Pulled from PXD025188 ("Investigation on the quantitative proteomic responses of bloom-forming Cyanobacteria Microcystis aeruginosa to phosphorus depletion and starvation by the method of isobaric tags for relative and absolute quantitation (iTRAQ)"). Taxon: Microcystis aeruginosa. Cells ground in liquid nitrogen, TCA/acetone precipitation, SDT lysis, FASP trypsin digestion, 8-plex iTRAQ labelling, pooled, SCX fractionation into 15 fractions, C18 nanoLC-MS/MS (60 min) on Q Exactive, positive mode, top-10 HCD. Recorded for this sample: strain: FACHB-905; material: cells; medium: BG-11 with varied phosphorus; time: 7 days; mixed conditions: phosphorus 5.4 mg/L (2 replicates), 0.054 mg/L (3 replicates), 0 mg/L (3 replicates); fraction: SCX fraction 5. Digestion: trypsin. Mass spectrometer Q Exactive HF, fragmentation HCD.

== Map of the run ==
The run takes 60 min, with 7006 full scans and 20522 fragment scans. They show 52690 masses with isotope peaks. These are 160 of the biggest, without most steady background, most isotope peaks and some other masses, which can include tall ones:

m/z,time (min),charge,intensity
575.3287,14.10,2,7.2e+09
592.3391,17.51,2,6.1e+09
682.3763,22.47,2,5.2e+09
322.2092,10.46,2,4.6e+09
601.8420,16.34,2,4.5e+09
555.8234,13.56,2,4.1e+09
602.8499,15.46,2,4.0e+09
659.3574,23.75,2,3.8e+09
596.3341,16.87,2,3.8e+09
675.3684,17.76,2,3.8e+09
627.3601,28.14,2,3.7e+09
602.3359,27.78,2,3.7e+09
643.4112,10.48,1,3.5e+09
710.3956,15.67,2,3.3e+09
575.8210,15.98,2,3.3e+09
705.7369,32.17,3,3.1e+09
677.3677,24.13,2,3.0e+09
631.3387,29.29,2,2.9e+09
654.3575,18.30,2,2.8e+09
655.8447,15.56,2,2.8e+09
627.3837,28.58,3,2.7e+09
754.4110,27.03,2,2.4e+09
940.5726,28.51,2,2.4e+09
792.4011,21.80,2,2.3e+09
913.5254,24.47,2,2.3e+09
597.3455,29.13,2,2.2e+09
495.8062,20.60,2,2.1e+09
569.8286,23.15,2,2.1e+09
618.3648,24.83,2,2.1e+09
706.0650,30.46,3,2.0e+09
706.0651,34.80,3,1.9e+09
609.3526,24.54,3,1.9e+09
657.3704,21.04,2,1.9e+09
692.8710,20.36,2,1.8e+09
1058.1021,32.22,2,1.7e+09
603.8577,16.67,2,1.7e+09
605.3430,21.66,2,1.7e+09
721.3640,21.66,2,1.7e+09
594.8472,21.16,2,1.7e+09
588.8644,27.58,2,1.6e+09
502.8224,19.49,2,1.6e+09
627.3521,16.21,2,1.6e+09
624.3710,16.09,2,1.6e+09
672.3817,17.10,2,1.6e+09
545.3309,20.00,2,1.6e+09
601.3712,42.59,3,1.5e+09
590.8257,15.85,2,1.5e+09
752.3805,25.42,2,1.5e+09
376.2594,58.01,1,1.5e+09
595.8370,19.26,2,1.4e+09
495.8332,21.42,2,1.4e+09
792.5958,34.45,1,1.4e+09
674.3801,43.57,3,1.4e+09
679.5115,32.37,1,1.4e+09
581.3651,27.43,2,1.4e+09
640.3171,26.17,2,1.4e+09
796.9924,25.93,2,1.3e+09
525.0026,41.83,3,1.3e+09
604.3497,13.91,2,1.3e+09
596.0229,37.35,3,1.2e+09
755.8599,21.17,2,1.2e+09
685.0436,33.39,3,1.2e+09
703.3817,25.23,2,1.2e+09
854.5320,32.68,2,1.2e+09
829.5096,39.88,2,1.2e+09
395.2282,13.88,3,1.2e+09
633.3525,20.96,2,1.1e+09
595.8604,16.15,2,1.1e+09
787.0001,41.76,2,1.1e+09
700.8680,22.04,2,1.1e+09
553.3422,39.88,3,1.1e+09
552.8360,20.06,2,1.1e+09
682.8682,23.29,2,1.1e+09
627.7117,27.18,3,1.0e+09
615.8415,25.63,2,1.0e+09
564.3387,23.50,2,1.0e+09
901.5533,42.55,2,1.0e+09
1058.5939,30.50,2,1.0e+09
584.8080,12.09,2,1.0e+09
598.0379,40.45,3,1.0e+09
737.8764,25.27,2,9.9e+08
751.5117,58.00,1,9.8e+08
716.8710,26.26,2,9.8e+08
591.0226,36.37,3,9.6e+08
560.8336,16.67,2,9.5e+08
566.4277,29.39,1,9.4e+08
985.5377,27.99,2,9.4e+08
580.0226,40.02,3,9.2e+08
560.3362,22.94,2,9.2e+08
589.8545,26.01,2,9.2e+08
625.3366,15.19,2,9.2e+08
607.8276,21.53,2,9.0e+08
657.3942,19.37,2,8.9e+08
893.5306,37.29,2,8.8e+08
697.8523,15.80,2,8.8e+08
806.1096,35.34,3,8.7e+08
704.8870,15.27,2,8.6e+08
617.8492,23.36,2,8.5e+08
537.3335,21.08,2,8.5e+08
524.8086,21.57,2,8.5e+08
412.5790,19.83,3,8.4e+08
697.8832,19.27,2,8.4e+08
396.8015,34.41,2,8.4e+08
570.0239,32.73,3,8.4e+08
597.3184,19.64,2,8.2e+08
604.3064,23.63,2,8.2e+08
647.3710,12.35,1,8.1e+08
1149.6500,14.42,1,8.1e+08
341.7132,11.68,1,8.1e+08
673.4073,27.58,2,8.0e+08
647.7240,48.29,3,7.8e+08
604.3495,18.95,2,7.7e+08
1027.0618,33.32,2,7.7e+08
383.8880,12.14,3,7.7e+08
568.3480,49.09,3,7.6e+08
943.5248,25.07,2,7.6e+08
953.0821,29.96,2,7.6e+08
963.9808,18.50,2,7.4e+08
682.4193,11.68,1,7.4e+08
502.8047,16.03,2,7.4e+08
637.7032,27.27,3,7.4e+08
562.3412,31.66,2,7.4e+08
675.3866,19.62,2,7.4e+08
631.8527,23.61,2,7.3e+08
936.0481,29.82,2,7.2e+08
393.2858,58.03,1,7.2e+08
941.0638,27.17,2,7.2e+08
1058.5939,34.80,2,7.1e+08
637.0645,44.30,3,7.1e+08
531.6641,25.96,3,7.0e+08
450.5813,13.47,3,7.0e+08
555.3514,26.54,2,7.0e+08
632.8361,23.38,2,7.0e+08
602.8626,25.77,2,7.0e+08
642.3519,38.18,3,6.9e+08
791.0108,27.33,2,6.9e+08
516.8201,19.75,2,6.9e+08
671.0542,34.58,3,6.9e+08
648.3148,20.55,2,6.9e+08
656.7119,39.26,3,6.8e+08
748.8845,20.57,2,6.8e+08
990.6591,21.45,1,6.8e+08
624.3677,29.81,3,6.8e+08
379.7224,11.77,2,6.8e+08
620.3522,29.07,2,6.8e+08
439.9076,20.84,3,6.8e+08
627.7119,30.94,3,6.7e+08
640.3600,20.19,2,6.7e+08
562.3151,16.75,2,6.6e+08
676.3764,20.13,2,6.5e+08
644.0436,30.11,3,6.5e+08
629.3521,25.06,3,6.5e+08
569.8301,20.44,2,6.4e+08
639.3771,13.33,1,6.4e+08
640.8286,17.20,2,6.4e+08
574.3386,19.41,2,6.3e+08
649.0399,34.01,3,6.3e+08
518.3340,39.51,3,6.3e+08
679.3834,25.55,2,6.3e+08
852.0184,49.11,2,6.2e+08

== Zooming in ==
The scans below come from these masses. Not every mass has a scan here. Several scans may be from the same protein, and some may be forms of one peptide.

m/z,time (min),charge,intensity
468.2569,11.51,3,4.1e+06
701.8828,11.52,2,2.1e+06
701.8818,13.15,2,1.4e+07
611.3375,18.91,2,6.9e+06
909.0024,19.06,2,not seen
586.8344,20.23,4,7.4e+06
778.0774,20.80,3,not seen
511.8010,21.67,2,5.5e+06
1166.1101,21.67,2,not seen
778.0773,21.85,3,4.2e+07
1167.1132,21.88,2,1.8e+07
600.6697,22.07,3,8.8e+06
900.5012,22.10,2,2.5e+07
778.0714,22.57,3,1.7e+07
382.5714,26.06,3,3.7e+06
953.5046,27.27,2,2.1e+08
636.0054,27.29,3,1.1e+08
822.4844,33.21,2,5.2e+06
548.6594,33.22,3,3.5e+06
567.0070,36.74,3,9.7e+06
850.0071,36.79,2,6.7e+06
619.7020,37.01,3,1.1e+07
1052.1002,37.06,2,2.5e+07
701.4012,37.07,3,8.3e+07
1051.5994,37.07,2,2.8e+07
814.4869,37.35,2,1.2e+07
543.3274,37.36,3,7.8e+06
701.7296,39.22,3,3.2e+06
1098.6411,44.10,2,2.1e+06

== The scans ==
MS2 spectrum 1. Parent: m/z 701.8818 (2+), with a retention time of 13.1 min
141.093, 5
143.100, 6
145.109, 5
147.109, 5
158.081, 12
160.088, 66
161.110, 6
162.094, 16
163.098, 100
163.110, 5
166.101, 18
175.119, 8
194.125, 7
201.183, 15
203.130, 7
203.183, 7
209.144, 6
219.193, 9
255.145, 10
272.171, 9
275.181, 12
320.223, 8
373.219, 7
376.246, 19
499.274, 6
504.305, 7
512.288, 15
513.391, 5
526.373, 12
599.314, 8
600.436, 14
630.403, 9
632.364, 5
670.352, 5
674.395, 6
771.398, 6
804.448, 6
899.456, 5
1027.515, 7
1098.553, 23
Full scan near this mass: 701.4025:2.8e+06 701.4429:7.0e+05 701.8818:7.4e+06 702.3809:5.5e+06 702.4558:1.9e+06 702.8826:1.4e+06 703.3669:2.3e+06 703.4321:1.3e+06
Ranking:
1. (+304.21)-AQQTAPETPR	0.99
Assignments: b1 (376.246); y2-NH3 (255.145); y2 (272.171); y1 (175.119); y5 (599.314); y3 (373.219); y9 (1027.515); b2 (504.305); y7 (771.398); b5 (804.448); y6 (670.352); y8 (899.456); b3 (632.364)

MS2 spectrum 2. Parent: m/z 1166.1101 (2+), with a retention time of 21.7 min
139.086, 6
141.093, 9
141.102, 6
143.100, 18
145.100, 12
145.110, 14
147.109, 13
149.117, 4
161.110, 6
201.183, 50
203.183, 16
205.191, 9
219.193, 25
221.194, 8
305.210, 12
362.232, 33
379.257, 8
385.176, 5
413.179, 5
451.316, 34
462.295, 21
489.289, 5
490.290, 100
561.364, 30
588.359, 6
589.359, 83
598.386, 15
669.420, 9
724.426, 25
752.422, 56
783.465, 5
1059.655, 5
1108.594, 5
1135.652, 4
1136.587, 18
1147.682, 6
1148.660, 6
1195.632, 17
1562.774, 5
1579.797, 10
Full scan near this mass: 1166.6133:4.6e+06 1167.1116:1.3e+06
Ranking:
1. (+304.21)-GQVYPTGEPSNNNAFK(+304.21)	0.99
Assignments: b2 (490.290); b3 (589.359); b4 (752.422); y1 (451.316); b1 (362.232); a3 (561.364); a4 (724.426); a2 (462.295); b8 (1136.587); y8 (1195.632); y2 (598.386); cleaved tag (305.210); y12 (1579.797); y3 (669.420); a8 (1108.594); y12-NH3 (1562.774); y4 (783.465); internal PSNN (413.179)

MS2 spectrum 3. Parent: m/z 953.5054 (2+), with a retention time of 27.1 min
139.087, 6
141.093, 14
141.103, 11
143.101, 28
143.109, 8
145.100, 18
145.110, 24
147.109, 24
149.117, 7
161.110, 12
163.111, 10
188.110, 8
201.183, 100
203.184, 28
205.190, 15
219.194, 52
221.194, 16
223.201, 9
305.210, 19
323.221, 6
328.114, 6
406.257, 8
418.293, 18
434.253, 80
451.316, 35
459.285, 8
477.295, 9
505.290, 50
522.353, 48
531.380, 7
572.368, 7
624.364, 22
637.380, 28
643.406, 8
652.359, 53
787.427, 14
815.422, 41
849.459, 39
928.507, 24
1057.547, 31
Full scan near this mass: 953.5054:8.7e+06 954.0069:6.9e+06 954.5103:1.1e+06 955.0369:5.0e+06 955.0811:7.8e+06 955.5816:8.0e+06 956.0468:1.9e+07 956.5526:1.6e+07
Ranking:
1. (+304.21)-EAFYLEPDDAK(+304.21)	0.99
Assignments: b1 (434.253); b3 (652.359); b2 (505.290); y2 (522.353); b4 (815.422); y5 (849.459); y1 (451.316); b6 (1057.547); y3 (637.380); b5 (928.507); a3 (624.364); cleaved tag (305.210); a4 (787.427); a2 (477.295); a1 (406.257); internal PDD (328.114)

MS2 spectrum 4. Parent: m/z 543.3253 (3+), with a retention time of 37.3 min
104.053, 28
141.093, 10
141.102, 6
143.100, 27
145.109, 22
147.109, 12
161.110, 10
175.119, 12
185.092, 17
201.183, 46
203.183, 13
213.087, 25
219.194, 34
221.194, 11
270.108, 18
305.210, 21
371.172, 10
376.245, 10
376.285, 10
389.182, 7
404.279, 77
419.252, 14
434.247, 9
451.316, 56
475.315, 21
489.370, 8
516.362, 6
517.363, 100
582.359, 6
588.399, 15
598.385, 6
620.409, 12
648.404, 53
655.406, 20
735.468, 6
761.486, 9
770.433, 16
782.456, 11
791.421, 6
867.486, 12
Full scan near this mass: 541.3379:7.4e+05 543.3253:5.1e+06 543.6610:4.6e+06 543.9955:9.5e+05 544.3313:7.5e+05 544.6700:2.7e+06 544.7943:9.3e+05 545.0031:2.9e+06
Ranking:
1. (+304.21)-VLMLPDGFK(+304.21)	0.99
Assignments: b2 (517.363); b1 (404.279); y1 (451.316); b3 (648.404); imm. M (104.053); internal PD (213.087); cleaved tag (305.210); y3 (655.406); internal PDG (270.108); internal PD-CO (185.092); y4 (770.433); a3 (620.409); y5 (867.486); a1 (376.285); y5^2 (434.247); b4 (761.486); a2 (489.370); y2 (598.385)

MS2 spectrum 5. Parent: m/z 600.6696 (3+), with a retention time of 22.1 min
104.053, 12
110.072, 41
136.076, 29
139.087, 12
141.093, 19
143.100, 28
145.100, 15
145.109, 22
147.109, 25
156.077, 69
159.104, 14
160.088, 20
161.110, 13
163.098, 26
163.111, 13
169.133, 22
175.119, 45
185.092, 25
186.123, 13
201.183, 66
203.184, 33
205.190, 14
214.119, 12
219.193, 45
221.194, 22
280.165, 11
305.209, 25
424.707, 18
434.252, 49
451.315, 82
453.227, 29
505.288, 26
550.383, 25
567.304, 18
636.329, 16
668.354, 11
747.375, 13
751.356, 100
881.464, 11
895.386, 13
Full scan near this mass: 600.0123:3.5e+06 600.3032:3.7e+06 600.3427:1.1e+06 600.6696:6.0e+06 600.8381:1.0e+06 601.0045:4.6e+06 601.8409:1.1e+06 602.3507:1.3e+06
Ranking:
1. (+304.21)-EAMDPVTTTVK(+304.21)	0.99
Assignments: b4 (751.356); y1 (451.315); b1 (434.252); b2 (505.288); y2 (550.383); cleaved tag (305.209); b3 (636.329); imm. M (104.053)

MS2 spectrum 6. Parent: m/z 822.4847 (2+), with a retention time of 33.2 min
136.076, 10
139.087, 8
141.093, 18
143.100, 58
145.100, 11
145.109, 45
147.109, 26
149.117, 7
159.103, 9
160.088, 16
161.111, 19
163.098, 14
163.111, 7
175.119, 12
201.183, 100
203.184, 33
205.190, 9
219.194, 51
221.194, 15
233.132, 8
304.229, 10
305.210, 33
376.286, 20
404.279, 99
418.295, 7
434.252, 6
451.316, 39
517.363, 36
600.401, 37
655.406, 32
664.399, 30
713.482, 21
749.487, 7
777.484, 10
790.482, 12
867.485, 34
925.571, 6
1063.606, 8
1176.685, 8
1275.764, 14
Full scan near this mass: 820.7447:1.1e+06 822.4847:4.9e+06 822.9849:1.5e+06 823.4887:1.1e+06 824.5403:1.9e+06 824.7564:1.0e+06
Relative to scan 4, the neutral mass is about 16.00 Da heavier. Recurring here: that scan's b1, b2, y1, y3 and y5. Shifted by that mass: scan 4's b3 to 664.399, b4 to 777.484.
Ranking:
1. (+304.21)-VLM(+15.99)LPDGFK(+304.21)	0.99
Assignments: b1 (404.279); y1 (451.316); b3-CH4SO (600.401); b2 (517.363); y5 (867.485); cleaved tag (305.210); y3 (655.406); b3 (664.399); b4-CH4SO (713.482); a1 (376.286); precursor-CH4SO^2 (790.482); b4 (777.484); y7-CH4SO (1063.606); y8-CH4SO (1176.685); a4 (749.487)

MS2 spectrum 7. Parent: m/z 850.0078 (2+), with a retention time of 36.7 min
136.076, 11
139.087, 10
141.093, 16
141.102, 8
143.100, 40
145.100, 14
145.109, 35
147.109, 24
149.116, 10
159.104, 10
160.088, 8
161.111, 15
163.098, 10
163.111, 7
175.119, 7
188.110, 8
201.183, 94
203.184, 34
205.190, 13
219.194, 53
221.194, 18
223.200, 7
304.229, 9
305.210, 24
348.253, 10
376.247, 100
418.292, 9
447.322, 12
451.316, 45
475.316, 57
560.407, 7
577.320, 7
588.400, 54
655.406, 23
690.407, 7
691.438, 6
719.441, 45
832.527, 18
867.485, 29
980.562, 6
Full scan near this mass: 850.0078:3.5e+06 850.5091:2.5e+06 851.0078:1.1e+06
Relative to scan 4, the neutral mass is about 71.05 Da heavier. Recurring here: scan 4's y1, y3 and y5. Moved by the same mass: that scan's b1 to 475.316 (b2 here), b2 to 588.400 (b3 here), b3 to 719.441 (b4 here), b4 to 832.527 (b5 here).
Ranking:
1. (+304.21)-AVLMLPDGFK(+304.21)	0.99
Assignments: b1 (376.247); b2 (475.316); b3 (588.400); y1 (451.316); b4 (719.441); y5 (867.485); cleaved tag (305.210); y3 (655.406); b5 (832.527); a2 (447.322); a1 (348.253); a3 (560.407); y6 (980.562)

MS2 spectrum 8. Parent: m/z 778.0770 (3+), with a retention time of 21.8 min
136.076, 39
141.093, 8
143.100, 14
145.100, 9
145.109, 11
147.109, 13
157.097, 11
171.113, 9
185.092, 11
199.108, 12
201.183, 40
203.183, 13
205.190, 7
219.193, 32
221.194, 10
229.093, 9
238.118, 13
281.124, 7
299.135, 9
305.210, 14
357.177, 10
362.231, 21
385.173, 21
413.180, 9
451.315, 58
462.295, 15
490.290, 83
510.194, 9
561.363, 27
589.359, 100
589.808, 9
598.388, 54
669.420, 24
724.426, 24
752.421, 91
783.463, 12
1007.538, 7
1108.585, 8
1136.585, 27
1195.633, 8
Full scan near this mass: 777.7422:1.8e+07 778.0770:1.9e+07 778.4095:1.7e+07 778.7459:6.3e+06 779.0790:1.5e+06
Ranking:
1. (+304.21)-GQVYPTGEPSNNNAFK(+304.21) with an M+1 precursor	0.99
Assignments: b3 (589.359); b4 (752.421); b2 (490.290); y1 (451.315); y2 (598.388); imm. Y (136.076); a3 (561.363); b8 (1136.585); a4 (724.426); y3 (669.420); internal PTGE (385.173); b1 (362.231); a2 (462.295); cleaved tag (305.210); internal PT (199.108); y4 (783.463); internal PS (185.092); internal PS-CO (157.097); internal PSN (299.135); internal NN (229.093); internal PT-CO (171.113); y8-NH3^2 (589.808); y8 (1195.633); a8 (1108.585); internal PSN-H2O (281.124); b7 (1007.538)

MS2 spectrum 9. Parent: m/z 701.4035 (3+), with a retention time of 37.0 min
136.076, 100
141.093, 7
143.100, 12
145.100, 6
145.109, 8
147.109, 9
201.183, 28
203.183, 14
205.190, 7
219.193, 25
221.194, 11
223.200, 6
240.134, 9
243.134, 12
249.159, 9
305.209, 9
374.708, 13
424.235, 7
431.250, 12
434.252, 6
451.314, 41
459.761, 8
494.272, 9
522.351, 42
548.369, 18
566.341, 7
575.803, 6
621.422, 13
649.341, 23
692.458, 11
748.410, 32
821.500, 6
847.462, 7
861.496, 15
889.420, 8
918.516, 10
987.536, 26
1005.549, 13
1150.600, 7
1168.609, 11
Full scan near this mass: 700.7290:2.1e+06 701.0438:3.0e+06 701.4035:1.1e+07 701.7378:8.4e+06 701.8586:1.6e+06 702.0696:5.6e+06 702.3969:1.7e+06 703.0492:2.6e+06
Ranking:
1. (+304.21)-SQEVLGSYLEAVAK(+304.21)	0.99
Assignments: imm. Y (136.076); y2 (522.351); y1 (451.314); b4 (748.410); b7-H2O (987.536); b3 (649.341); b5 (861.496); y3 (621.422); b7 (1005.549); internal LE (243.134); b8 (1168.609); y4 (692.458); b6 (918.516); cleaved tag (305.209); b8-H2O (1150.600); y13-NH3^2 (847.462); y5 (821.500)

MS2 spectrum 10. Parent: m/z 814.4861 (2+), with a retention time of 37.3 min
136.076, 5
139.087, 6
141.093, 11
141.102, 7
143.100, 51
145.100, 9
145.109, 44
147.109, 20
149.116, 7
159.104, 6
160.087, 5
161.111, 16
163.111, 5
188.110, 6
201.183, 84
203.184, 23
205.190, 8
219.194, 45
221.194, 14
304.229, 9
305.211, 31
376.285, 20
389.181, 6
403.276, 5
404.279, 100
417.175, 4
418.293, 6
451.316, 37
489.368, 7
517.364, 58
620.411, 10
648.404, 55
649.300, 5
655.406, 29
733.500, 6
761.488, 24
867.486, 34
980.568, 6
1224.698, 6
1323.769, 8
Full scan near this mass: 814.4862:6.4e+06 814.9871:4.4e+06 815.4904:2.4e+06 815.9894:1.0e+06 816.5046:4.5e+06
Same neutral mass as scan 4, at another charge and at about the same time. Recurring here: that scan's b1, b2, b3, b4, y1, y3 and y5.
Ranking:
1. (+304.21)-VLMLPDGFK(+304.21)	0.99
Assignments: b1 (404.279); b2 (517.364); b3 (648.404); y1 (451.316); y5 (867.486); cleaved tag (305.211); y3 (655.406); b4 (761.488); a1 (376.285); a3 (620.411); a2 (489.368); y8 (1224.698); y6 (980.568); internal PDGF (417.175)

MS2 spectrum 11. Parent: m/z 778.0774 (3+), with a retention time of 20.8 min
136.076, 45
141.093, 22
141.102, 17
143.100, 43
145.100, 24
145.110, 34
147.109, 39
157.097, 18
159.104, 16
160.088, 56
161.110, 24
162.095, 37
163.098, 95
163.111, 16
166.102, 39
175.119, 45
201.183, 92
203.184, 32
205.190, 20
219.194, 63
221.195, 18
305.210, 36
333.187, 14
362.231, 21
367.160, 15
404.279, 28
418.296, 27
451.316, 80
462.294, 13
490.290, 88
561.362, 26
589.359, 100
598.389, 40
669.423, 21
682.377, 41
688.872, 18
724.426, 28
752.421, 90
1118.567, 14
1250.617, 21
Ranking:
1. (+304.21)-GQVYPTGEPSNNNAFK(+304.21) with an M+1 precursor	0.85
2. none of these	0.15
Assignments: b3 (589.359); b4 (752.421); b2 (490.290); y1 (451.316); imm. Y (136.076); y2 (598.389); cleaved tag (305.210); a4 (724.426); a3 (561.362); y3 (669.423); b1 (362.231); b8-H2O (1118.567); a2 (462.294)

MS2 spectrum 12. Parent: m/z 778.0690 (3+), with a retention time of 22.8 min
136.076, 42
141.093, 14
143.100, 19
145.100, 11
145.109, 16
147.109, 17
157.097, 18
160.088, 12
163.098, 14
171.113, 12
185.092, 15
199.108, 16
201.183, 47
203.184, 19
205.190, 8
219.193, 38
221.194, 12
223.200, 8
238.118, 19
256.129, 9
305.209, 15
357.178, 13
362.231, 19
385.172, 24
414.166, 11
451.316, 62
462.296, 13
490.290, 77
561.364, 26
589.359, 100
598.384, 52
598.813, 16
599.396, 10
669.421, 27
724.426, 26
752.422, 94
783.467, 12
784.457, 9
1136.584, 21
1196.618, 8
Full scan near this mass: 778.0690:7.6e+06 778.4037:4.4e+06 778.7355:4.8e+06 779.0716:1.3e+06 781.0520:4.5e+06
Ranking:
1. (+304.21)-GQVYPTGEPSNN(+0.98)NAFK(+304.21)	0.40
2. (+304.21)-GQVYPTGEPSN(+0.98)NNAFK(+304.21)	0.35
3. (+304.21)-GQVYPTGEPSNNN(+0.98)AFK(+304.21)	0.20
The doubt is over which residue is modified.
Assignments (top candidate): b3 (589.359); b4 (752.422); b2 (490.290); y1 (451.316); y2 (598.384); imm. Y (136.076); y3 (669.421); a3 (561.364); a4 (724.426); internal PTGE (385.172); b8 (1136.584); internal PTG-H2O (238.118); b1 (362.231); internal PS-CO (157.097); y8^2 (598.813); internal PT (199.108); cleaved tag (305.209); internal PS (185.092); a2 (462.296); internal PT-CO (171.113); y4 (783.467); internal PTG (256.129); y8 (1196.618)

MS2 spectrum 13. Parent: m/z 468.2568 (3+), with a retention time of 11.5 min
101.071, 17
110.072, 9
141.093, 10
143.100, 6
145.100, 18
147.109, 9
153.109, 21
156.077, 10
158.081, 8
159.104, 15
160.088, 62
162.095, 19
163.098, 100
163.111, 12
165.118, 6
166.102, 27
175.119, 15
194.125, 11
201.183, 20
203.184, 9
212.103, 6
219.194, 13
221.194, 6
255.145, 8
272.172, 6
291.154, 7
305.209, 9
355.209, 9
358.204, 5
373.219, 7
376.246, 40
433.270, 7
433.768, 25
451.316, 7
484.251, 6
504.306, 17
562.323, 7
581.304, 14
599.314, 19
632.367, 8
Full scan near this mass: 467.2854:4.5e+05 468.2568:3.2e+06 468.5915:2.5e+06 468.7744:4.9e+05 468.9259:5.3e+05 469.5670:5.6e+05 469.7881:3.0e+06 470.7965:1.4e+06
Same neutral mass as scan 1, at another charge, but 2 min earlier. Recurring here: scan 1's b1, b2, b3, y1, y2, y3 and y5.
Ranking:
1. (+304.21)-AQQTAPETPR	0.99
Assignments: b1 (376.246); y5 (599.314); imm. Q (101.071); b2 (504.306); y1 (175.119); y5-H2O (581.304); y3-H2O (355.209); y2-NH3 (255.145); b3 (632.367); y5-H2O^2 (291.154); y3 (373.219); y2 (272.172); y4-H2O (484.251)

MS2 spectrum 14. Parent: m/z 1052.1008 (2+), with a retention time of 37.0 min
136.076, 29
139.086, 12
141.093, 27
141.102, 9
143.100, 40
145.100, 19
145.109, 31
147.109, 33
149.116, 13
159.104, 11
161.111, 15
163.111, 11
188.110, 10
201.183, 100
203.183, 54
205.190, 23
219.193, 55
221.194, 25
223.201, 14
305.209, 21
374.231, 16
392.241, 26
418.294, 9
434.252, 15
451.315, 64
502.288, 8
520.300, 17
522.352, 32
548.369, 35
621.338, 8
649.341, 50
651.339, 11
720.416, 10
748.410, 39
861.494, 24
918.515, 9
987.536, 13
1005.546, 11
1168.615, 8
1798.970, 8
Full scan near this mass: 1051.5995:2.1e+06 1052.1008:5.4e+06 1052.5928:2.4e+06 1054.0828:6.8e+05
Ranking:
1. (+304.21)-SQEVLGSYLEAVAK(+304.21) with an M+1 precursor	0.99
Assignments: y1 (451.315); b3 (649.341); b4 (748.410); y2 (522.352); imm. Y (136.076); b1 (392.241); b5 (861.494); cleaved tag (305.209); b2 (520.300); b7-H2O (987.536); b7 (1005.546); a4 (720.416); b6 (918.515); b8 (1168.615); b2-H2O (502.288)

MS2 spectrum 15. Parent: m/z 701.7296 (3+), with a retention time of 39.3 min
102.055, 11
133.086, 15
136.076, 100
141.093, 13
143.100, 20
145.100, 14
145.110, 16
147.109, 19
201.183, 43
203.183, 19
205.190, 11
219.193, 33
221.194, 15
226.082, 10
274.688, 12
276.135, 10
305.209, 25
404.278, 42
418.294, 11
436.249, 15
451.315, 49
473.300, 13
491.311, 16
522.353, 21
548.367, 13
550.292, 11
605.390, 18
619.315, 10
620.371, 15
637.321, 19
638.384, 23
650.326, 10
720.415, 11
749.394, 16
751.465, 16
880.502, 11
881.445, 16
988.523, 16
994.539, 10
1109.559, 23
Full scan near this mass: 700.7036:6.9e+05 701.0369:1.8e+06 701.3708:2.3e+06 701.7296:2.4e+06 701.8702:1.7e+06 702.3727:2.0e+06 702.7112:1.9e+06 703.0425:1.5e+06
Against scan 9, this peptide measures about 0.98 Da heavier. The peaks in common include that scan's y1 and y2. Shifted by that mass: scan 9's b3 to 650.326, b4 to 749.394.
Ranking:
1. (+304.21)-SQ(+0.98)EVLGSYLEAVAK(+304.21)	0.55
2. none of these	0.45
Assignments: imm. Y (136.076); y1 (451.315); y2 (522.353); b4 (749.394); b7-H2O (988.523); imm. E (102.055); b3 (650.326)

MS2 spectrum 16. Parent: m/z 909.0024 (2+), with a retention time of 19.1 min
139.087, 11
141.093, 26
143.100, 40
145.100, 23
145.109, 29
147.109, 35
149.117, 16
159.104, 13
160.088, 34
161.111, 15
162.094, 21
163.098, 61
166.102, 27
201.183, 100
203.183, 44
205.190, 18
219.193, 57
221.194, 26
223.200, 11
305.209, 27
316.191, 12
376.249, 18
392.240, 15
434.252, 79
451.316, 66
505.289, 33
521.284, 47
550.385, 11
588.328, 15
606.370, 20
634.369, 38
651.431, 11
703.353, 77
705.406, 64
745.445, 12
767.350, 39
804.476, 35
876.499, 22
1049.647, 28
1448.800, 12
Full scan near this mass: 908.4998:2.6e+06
Ranking:
1. (+304.21)-EAM(+15.99)DPVTTTVK(+304.21) with an M+1 precursor	0.99
Assignments: b1 (434.252); b4-CH4SO (703.353); y1 (451.316); b4 (767.350); b2 (505.289); y7 (1049.647); cleaved tag (305.209); precursor-CH4SO^2 (876.499); b3-CH4SO (588.328); y2 (550.385); y3 (651.431)

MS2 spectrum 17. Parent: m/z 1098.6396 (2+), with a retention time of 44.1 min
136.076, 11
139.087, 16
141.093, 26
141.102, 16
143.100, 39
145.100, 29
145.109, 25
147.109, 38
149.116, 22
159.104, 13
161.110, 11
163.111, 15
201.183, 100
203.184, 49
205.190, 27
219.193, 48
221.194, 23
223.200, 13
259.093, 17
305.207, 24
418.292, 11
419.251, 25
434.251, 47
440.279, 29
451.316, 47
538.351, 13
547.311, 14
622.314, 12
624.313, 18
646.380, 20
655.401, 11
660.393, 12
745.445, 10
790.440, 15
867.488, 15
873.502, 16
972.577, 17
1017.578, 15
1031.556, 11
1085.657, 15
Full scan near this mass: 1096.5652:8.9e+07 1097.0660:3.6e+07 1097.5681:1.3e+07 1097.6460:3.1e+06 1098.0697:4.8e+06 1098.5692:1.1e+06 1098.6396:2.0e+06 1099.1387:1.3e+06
Relative to scan 7, the neutral mass is about 497.26 Da heavier. Shared peaks include that scan's y1, y3 and y5. Shifted by that mass: that scan's b1 to 873.502 (b7 here), b2 to 972.577 (b8 here), b3 to 1085.657 (b9 here).
Ranking:
1. (+304.21)-GGLNVGAVLMLPDGFK(+304.21)	0.99
Assignments: y1 (451.316); b2 (419.251); b4 (646.380); b8 (972.577); b7 (873.502); b9 (1085.657); y5 (867.488); y3 (655.401); b5 (745.445)

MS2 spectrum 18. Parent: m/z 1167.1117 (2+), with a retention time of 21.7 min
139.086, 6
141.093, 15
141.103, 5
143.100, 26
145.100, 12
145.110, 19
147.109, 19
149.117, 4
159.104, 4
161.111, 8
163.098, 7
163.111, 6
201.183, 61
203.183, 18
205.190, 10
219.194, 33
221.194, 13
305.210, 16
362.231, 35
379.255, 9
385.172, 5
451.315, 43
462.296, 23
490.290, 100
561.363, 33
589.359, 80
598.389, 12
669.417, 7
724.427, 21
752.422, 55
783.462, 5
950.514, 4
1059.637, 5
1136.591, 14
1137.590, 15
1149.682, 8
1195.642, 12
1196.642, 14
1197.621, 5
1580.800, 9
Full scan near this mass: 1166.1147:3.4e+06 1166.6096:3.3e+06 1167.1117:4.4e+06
Ranking:
1. (+304.21)-GQVYPTGEPSNNNAFK(+304.21) with an M+2 precursor	0.98
Assignments: b2 (490.290); b3 (589.359); b4 (752.422); y1 (451.315); b1 (362.231); a3 (561.363); a2 (462.296); a4 (724.427); cleaved tag (305.210); b8 isotope (1137.590); b8 (1136.591); y8 isotope (1196.642); y2 (598.389); y8 (1195.642); y3 (669.417); internal PTGE (385.172); y4 (783.462); b6 (950.514)

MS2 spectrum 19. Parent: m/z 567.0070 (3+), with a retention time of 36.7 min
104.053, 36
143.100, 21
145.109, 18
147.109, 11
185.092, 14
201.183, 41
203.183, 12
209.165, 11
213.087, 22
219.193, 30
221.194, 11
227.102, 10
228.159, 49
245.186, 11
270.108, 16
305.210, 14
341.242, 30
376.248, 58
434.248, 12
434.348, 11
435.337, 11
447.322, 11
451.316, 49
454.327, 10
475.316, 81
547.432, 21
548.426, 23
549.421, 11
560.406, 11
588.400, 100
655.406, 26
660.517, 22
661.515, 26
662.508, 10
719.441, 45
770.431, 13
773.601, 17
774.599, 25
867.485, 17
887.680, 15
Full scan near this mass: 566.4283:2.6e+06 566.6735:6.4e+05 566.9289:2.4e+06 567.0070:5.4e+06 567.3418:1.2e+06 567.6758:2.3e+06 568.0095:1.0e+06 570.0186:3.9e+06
Same neutral mass as scan 7, at another charge and at about the same time. The peaks in common include that scan's b1, b2, b3, b4, y1, y3 and y5.
Ranking:
1. (+304.21)-AVLMLPDGFK(+304.21)	0.99
Assignments: b3 (588.400); b2 (475.316); b1 (376.248); y1 (451.316); b4 (719.441); imm. M (104.053); y3 (655.406); internal PD (213.087); y5 (867.485); internal PDG (270.108); internal PD-CO (185.092); cleaved tag (305.210); y4 (770.431); y5^2 (434.248); a2 (447.322); a3 (560.406)

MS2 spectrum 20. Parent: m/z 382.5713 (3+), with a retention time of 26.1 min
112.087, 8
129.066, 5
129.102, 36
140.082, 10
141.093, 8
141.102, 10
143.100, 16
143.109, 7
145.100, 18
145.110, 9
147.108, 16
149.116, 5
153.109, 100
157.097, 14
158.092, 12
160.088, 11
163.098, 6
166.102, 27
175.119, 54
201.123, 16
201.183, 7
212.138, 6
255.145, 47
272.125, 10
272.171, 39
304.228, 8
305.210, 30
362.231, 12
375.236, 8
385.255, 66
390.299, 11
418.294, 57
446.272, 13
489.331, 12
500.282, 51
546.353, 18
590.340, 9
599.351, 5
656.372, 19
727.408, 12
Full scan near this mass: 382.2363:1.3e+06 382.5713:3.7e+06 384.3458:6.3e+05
Ranking: unassigned

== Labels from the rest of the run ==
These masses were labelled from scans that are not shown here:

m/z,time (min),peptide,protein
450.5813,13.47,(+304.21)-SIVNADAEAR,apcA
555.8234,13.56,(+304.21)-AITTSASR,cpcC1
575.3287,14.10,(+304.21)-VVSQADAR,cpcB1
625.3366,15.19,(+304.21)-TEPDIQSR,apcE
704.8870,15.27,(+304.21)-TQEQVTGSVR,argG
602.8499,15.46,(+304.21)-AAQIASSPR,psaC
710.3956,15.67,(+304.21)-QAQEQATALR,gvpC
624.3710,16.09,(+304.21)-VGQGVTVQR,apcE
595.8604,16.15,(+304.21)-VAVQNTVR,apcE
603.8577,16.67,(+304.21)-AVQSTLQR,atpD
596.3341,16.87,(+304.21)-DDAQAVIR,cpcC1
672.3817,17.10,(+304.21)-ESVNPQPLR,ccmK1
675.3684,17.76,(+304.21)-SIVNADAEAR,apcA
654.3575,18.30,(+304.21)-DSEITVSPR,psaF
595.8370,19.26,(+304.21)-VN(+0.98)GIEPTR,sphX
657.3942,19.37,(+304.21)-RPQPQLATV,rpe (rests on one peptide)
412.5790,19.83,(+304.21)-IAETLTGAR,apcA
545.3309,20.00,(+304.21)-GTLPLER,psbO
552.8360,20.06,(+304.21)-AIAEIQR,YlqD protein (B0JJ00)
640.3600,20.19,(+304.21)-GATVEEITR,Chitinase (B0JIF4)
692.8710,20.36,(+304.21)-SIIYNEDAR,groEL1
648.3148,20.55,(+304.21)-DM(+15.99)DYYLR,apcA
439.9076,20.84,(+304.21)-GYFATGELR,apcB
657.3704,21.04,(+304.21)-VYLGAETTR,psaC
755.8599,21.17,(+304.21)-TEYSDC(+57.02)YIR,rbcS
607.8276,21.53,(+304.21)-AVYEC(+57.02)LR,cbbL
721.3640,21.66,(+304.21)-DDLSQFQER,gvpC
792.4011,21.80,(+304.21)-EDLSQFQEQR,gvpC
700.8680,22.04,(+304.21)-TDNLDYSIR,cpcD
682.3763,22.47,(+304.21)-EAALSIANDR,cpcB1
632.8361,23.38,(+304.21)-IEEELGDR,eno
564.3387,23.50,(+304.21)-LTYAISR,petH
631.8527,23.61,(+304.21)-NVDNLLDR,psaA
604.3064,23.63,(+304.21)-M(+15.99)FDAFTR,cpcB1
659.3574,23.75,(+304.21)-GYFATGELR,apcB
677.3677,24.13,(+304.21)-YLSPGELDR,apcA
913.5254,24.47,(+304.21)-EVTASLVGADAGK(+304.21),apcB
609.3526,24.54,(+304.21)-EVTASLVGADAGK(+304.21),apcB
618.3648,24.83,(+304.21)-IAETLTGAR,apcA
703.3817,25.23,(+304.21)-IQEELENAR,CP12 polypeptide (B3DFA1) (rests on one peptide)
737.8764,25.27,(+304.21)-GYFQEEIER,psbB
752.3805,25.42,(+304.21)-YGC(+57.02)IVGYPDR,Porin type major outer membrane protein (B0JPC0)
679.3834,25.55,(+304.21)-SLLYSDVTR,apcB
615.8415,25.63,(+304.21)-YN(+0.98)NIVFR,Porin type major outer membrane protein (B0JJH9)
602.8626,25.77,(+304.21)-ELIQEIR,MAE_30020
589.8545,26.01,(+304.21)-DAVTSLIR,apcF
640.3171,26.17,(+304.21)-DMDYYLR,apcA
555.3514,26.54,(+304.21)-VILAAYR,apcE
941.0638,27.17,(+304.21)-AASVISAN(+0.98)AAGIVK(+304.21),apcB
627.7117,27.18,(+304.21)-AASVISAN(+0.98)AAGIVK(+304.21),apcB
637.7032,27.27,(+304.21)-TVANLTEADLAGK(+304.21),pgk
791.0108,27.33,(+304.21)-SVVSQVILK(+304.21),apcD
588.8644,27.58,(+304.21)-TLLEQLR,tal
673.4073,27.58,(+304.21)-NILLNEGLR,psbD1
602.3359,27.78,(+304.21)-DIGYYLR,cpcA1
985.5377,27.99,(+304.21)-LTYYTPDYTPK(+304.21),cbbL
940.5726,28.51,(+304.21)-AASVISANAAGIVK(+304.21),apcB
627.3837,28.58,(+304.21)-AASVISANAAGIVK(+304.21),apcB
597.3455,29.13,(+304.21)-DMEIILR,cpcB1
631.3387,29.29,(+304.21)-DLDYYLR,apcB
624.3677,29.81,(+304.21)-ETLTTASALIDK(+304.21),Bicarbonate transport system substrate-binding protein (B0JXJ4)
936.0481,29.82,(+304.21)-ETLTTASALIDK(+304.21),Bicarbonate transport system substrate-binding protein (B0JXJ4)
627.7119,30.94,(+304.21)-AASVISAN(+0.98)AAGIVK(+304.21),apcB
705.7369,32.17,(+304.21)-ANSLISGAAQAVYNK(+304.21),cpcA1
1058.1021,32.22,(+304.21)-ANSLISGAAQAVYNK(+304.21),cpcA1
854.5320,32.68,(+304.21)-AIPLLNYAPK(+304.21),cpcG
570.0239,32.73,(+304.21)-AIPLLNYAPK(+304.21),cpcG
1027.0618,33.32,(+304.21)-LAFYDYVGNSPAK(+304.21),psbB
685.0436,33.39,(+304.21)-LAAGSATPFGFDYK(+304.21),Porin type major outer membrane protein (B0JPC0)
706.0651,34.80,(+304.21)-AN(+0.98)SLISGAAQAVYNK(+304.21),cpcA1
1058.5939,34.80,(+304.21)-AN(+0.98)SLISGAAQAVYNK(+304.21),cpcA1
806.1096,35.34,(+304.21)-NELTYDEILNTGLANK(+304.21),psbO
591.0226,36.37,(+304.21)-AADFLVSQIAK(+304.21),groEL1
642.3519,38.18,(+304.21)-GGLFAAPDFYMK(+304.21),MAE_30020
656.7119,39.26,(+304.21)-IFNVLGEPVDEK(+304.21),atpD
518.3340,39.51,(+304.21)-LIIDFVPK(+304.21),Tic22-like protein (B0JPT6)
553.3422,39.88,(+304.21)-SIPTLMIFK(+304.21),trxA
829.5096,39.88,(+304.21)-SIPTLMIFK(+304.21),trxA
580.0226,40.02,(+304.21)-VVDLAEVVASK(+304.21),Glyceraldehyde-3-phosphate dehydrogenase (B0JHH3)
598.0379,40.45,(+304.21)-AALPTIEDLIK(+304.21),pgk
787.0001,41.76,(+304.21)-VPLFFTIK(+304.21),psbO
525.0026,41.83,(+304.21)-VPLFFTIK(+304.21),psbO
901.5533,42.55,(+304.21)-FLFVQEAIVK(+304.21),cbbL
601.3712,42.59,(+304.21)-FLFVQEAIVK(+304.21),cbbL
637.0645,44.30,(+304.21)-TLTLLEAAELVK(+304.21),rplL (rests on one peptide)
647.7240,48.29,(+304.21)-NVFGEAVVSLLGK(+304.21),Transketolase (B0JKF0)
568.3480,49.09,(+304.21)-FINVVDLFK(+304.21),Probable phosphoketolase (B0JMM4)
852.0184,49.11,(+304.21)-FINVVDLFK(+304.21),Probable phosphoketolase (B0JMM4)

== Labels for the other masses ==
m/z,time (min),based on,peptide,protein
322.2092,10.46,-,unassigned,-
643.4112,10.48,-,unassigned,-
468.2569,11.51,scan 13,(+304.21)-AQQTAPETPR,petA
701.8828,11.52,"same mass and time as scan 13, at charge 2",(+304.21)-AQQTAPETPR,petA
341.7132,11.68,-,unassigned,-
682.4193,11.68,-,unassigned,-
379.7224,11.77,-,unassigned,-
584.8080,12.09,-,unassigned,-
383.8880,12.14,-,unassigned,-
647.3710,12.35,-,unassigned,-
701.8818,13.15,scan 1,(+304.21)-AQQTAPETPR,petA
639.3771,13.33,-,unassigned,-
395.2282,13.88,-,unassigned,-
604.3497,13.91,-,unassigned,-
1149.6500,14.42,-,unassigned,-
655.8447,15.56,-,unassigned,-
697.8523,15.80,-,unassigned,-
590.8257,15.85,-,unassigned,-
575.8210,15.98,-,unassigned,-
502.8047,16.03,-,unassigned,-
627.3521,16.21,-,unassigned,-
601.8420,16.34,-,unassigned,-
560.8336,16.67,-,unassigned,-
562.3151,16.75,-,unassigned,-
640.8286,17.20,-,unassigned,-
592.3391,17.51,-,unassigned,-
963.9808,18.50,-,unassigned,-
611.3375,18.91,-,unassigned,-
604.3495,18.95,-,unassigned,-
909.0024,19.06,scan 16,(+304.21)-EAM(+15.99)DPVTTTVK(+304.21) with an M+1 precursor,Hydrophobic amino acid uptake ABC-transporter (B0JJQ3)
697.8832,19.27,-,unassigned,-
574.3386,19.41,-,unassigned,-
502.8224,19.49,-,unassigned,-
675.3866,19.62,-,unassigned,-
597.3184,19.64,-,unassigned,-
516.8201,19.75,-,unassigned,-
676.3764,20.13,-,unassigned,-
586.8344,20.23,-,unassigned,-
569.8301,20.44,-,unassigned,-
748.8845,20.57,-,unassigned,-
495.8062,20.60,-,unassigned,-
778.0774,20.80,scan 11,(+304.21)-GQVYPTGEPSNNNAFK(+304.21) with an M+1 precursor,petA
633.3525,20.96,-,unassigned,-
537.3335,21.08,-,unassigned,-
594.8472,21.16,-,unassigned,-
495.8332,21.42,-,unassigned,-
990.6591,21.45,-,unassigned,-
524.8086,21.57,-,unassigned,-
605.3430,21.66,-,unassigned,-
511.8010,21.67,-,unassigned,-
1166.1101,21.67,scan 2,(+304.21)-GQVYPTGEPSNNNAFK(+304.21),petA
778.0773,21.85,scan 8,(+304.21)-GQVYPTGEPSNNNAFK(+304.21) with an M+1 precursor,petA
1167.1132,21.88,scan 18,(+304.21)-GQVYPTGEPSNNNAFK(+304.21) with an M+2 precursor,petA
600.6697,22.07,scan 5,(+304.21)-EAMDPVTTTVK(+304.21),Hydrophobic amino acid uptake ABC-transporter (B0JJQ3)
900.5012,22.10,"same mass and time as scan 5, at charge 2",(+304.21)-EAMDPVTTTVK(+304.21),Hydrophobic amino acid uptake ABC-transporter (B0JJQ3)
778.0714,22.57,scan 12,(+304.21)-GQVYPTGEPSNN(+0.98)NAFK(+304.21) (site uncertain),petA
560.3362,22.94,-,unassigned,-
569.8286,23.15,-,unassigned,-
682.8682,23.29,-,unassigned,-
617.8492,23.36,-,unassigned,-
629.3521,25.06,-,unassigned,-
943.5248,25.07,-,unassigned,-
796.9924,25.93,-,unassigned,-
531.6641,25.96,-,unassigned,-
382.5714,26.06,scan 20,unassigned,-
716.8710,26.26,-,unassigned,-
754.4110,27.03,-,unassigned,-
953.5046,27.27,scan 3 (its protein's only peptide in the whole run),(+304.21)-EAFYLEPDDAK(+304.21),Uncharacterized protein (B0JPM5) (rests on one peptide)
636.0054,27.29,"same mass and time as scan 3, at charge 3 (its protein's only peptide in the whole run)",(+304.21)-EAFYLEPDDAK(+304.21),Uncharacterized protein (B0JPM5) (rests on one peptide)
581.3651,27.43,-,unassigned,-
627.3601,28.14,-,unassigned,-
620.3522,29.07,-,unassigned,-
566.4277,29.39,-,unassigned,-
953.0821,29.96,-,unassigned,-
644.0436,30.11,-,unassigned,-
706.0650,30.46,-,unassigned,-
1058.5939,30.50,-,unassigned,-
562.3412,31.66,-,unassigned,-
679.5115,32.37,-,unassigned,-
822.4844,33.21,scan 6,(+304.21)-VLM(+15.99)LPDGFK(+304.21),petA
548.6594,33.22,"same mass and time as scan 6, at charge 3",(+304.21)-VLM(+15.99)LPDGFK(+304.21),petA
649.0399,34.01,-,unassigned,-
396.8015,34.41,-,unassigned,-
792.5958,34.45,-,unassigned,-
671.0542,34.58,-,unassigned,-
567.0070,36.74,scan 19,(+304.21)-AVLMLPDGFK(+304.21),petA
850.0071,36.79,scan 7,(+304.21)-AVLMLPDGFK(+304.21),petA
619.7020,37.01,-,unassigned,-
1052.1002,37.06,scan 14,(+304.21)-SQEVLGSYLEAVAK(+304.21) with an M+1 precursor,Hydrophobic amino acid uptake ABC-transporter (B0JJQ3)
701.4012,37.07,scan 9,(+304.21)-SQEVLGSYLEAVAK(+304.21),Hydrophobic amino acid uptake ABC-transporter (B0JJQ3)
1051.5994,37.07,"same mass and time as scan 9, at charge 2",(+304.21)-SQEVLGSYLEAVAK(+304.21),Hydrophobic amino acid uptake ABC-transporter (B0JJQ3)
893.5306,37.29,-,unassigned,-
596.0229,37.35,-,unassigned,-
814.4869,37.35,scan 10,(+304.21)-VLMLPDGFK(+304.21),petA
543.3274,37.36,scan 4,(+304.21)-VLMLPDGFK(+304.21),petA
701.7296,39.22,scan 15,(+304.21)-SQ(+0.98)EVLGSYLEAVAK(+304.21) (uncertain),"Hydrophobic amino acid uptake ABC-transporter (B0JJQ3), if the peptide is right"
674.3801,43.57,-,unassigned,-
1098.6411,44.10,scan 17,(+304.21)-GGLNVGAVLMLPDGFK(+304.21),petA
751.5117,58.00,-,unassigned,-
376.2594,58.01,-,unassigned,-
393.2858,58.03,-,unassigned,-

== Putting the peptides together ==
- Scans 1, 2, 4, 6, 7, 8, 10, 11, 12, 13, 17, 18 and 19: 5 peptides of Cytochrome f (petA, B0JXB8). These scans cover residues 49-58, 112-127 and 202-217 of its 328 residues.
- Scans 5, 9, 14 and 16: 2 peptides of Hydrophobic amino acid uptake ABC-transporter (MAE_28730, B0JJQ3). These scans cover residues 42-52 and 306-319 of its 537 residues. Scan 15 may belong here too.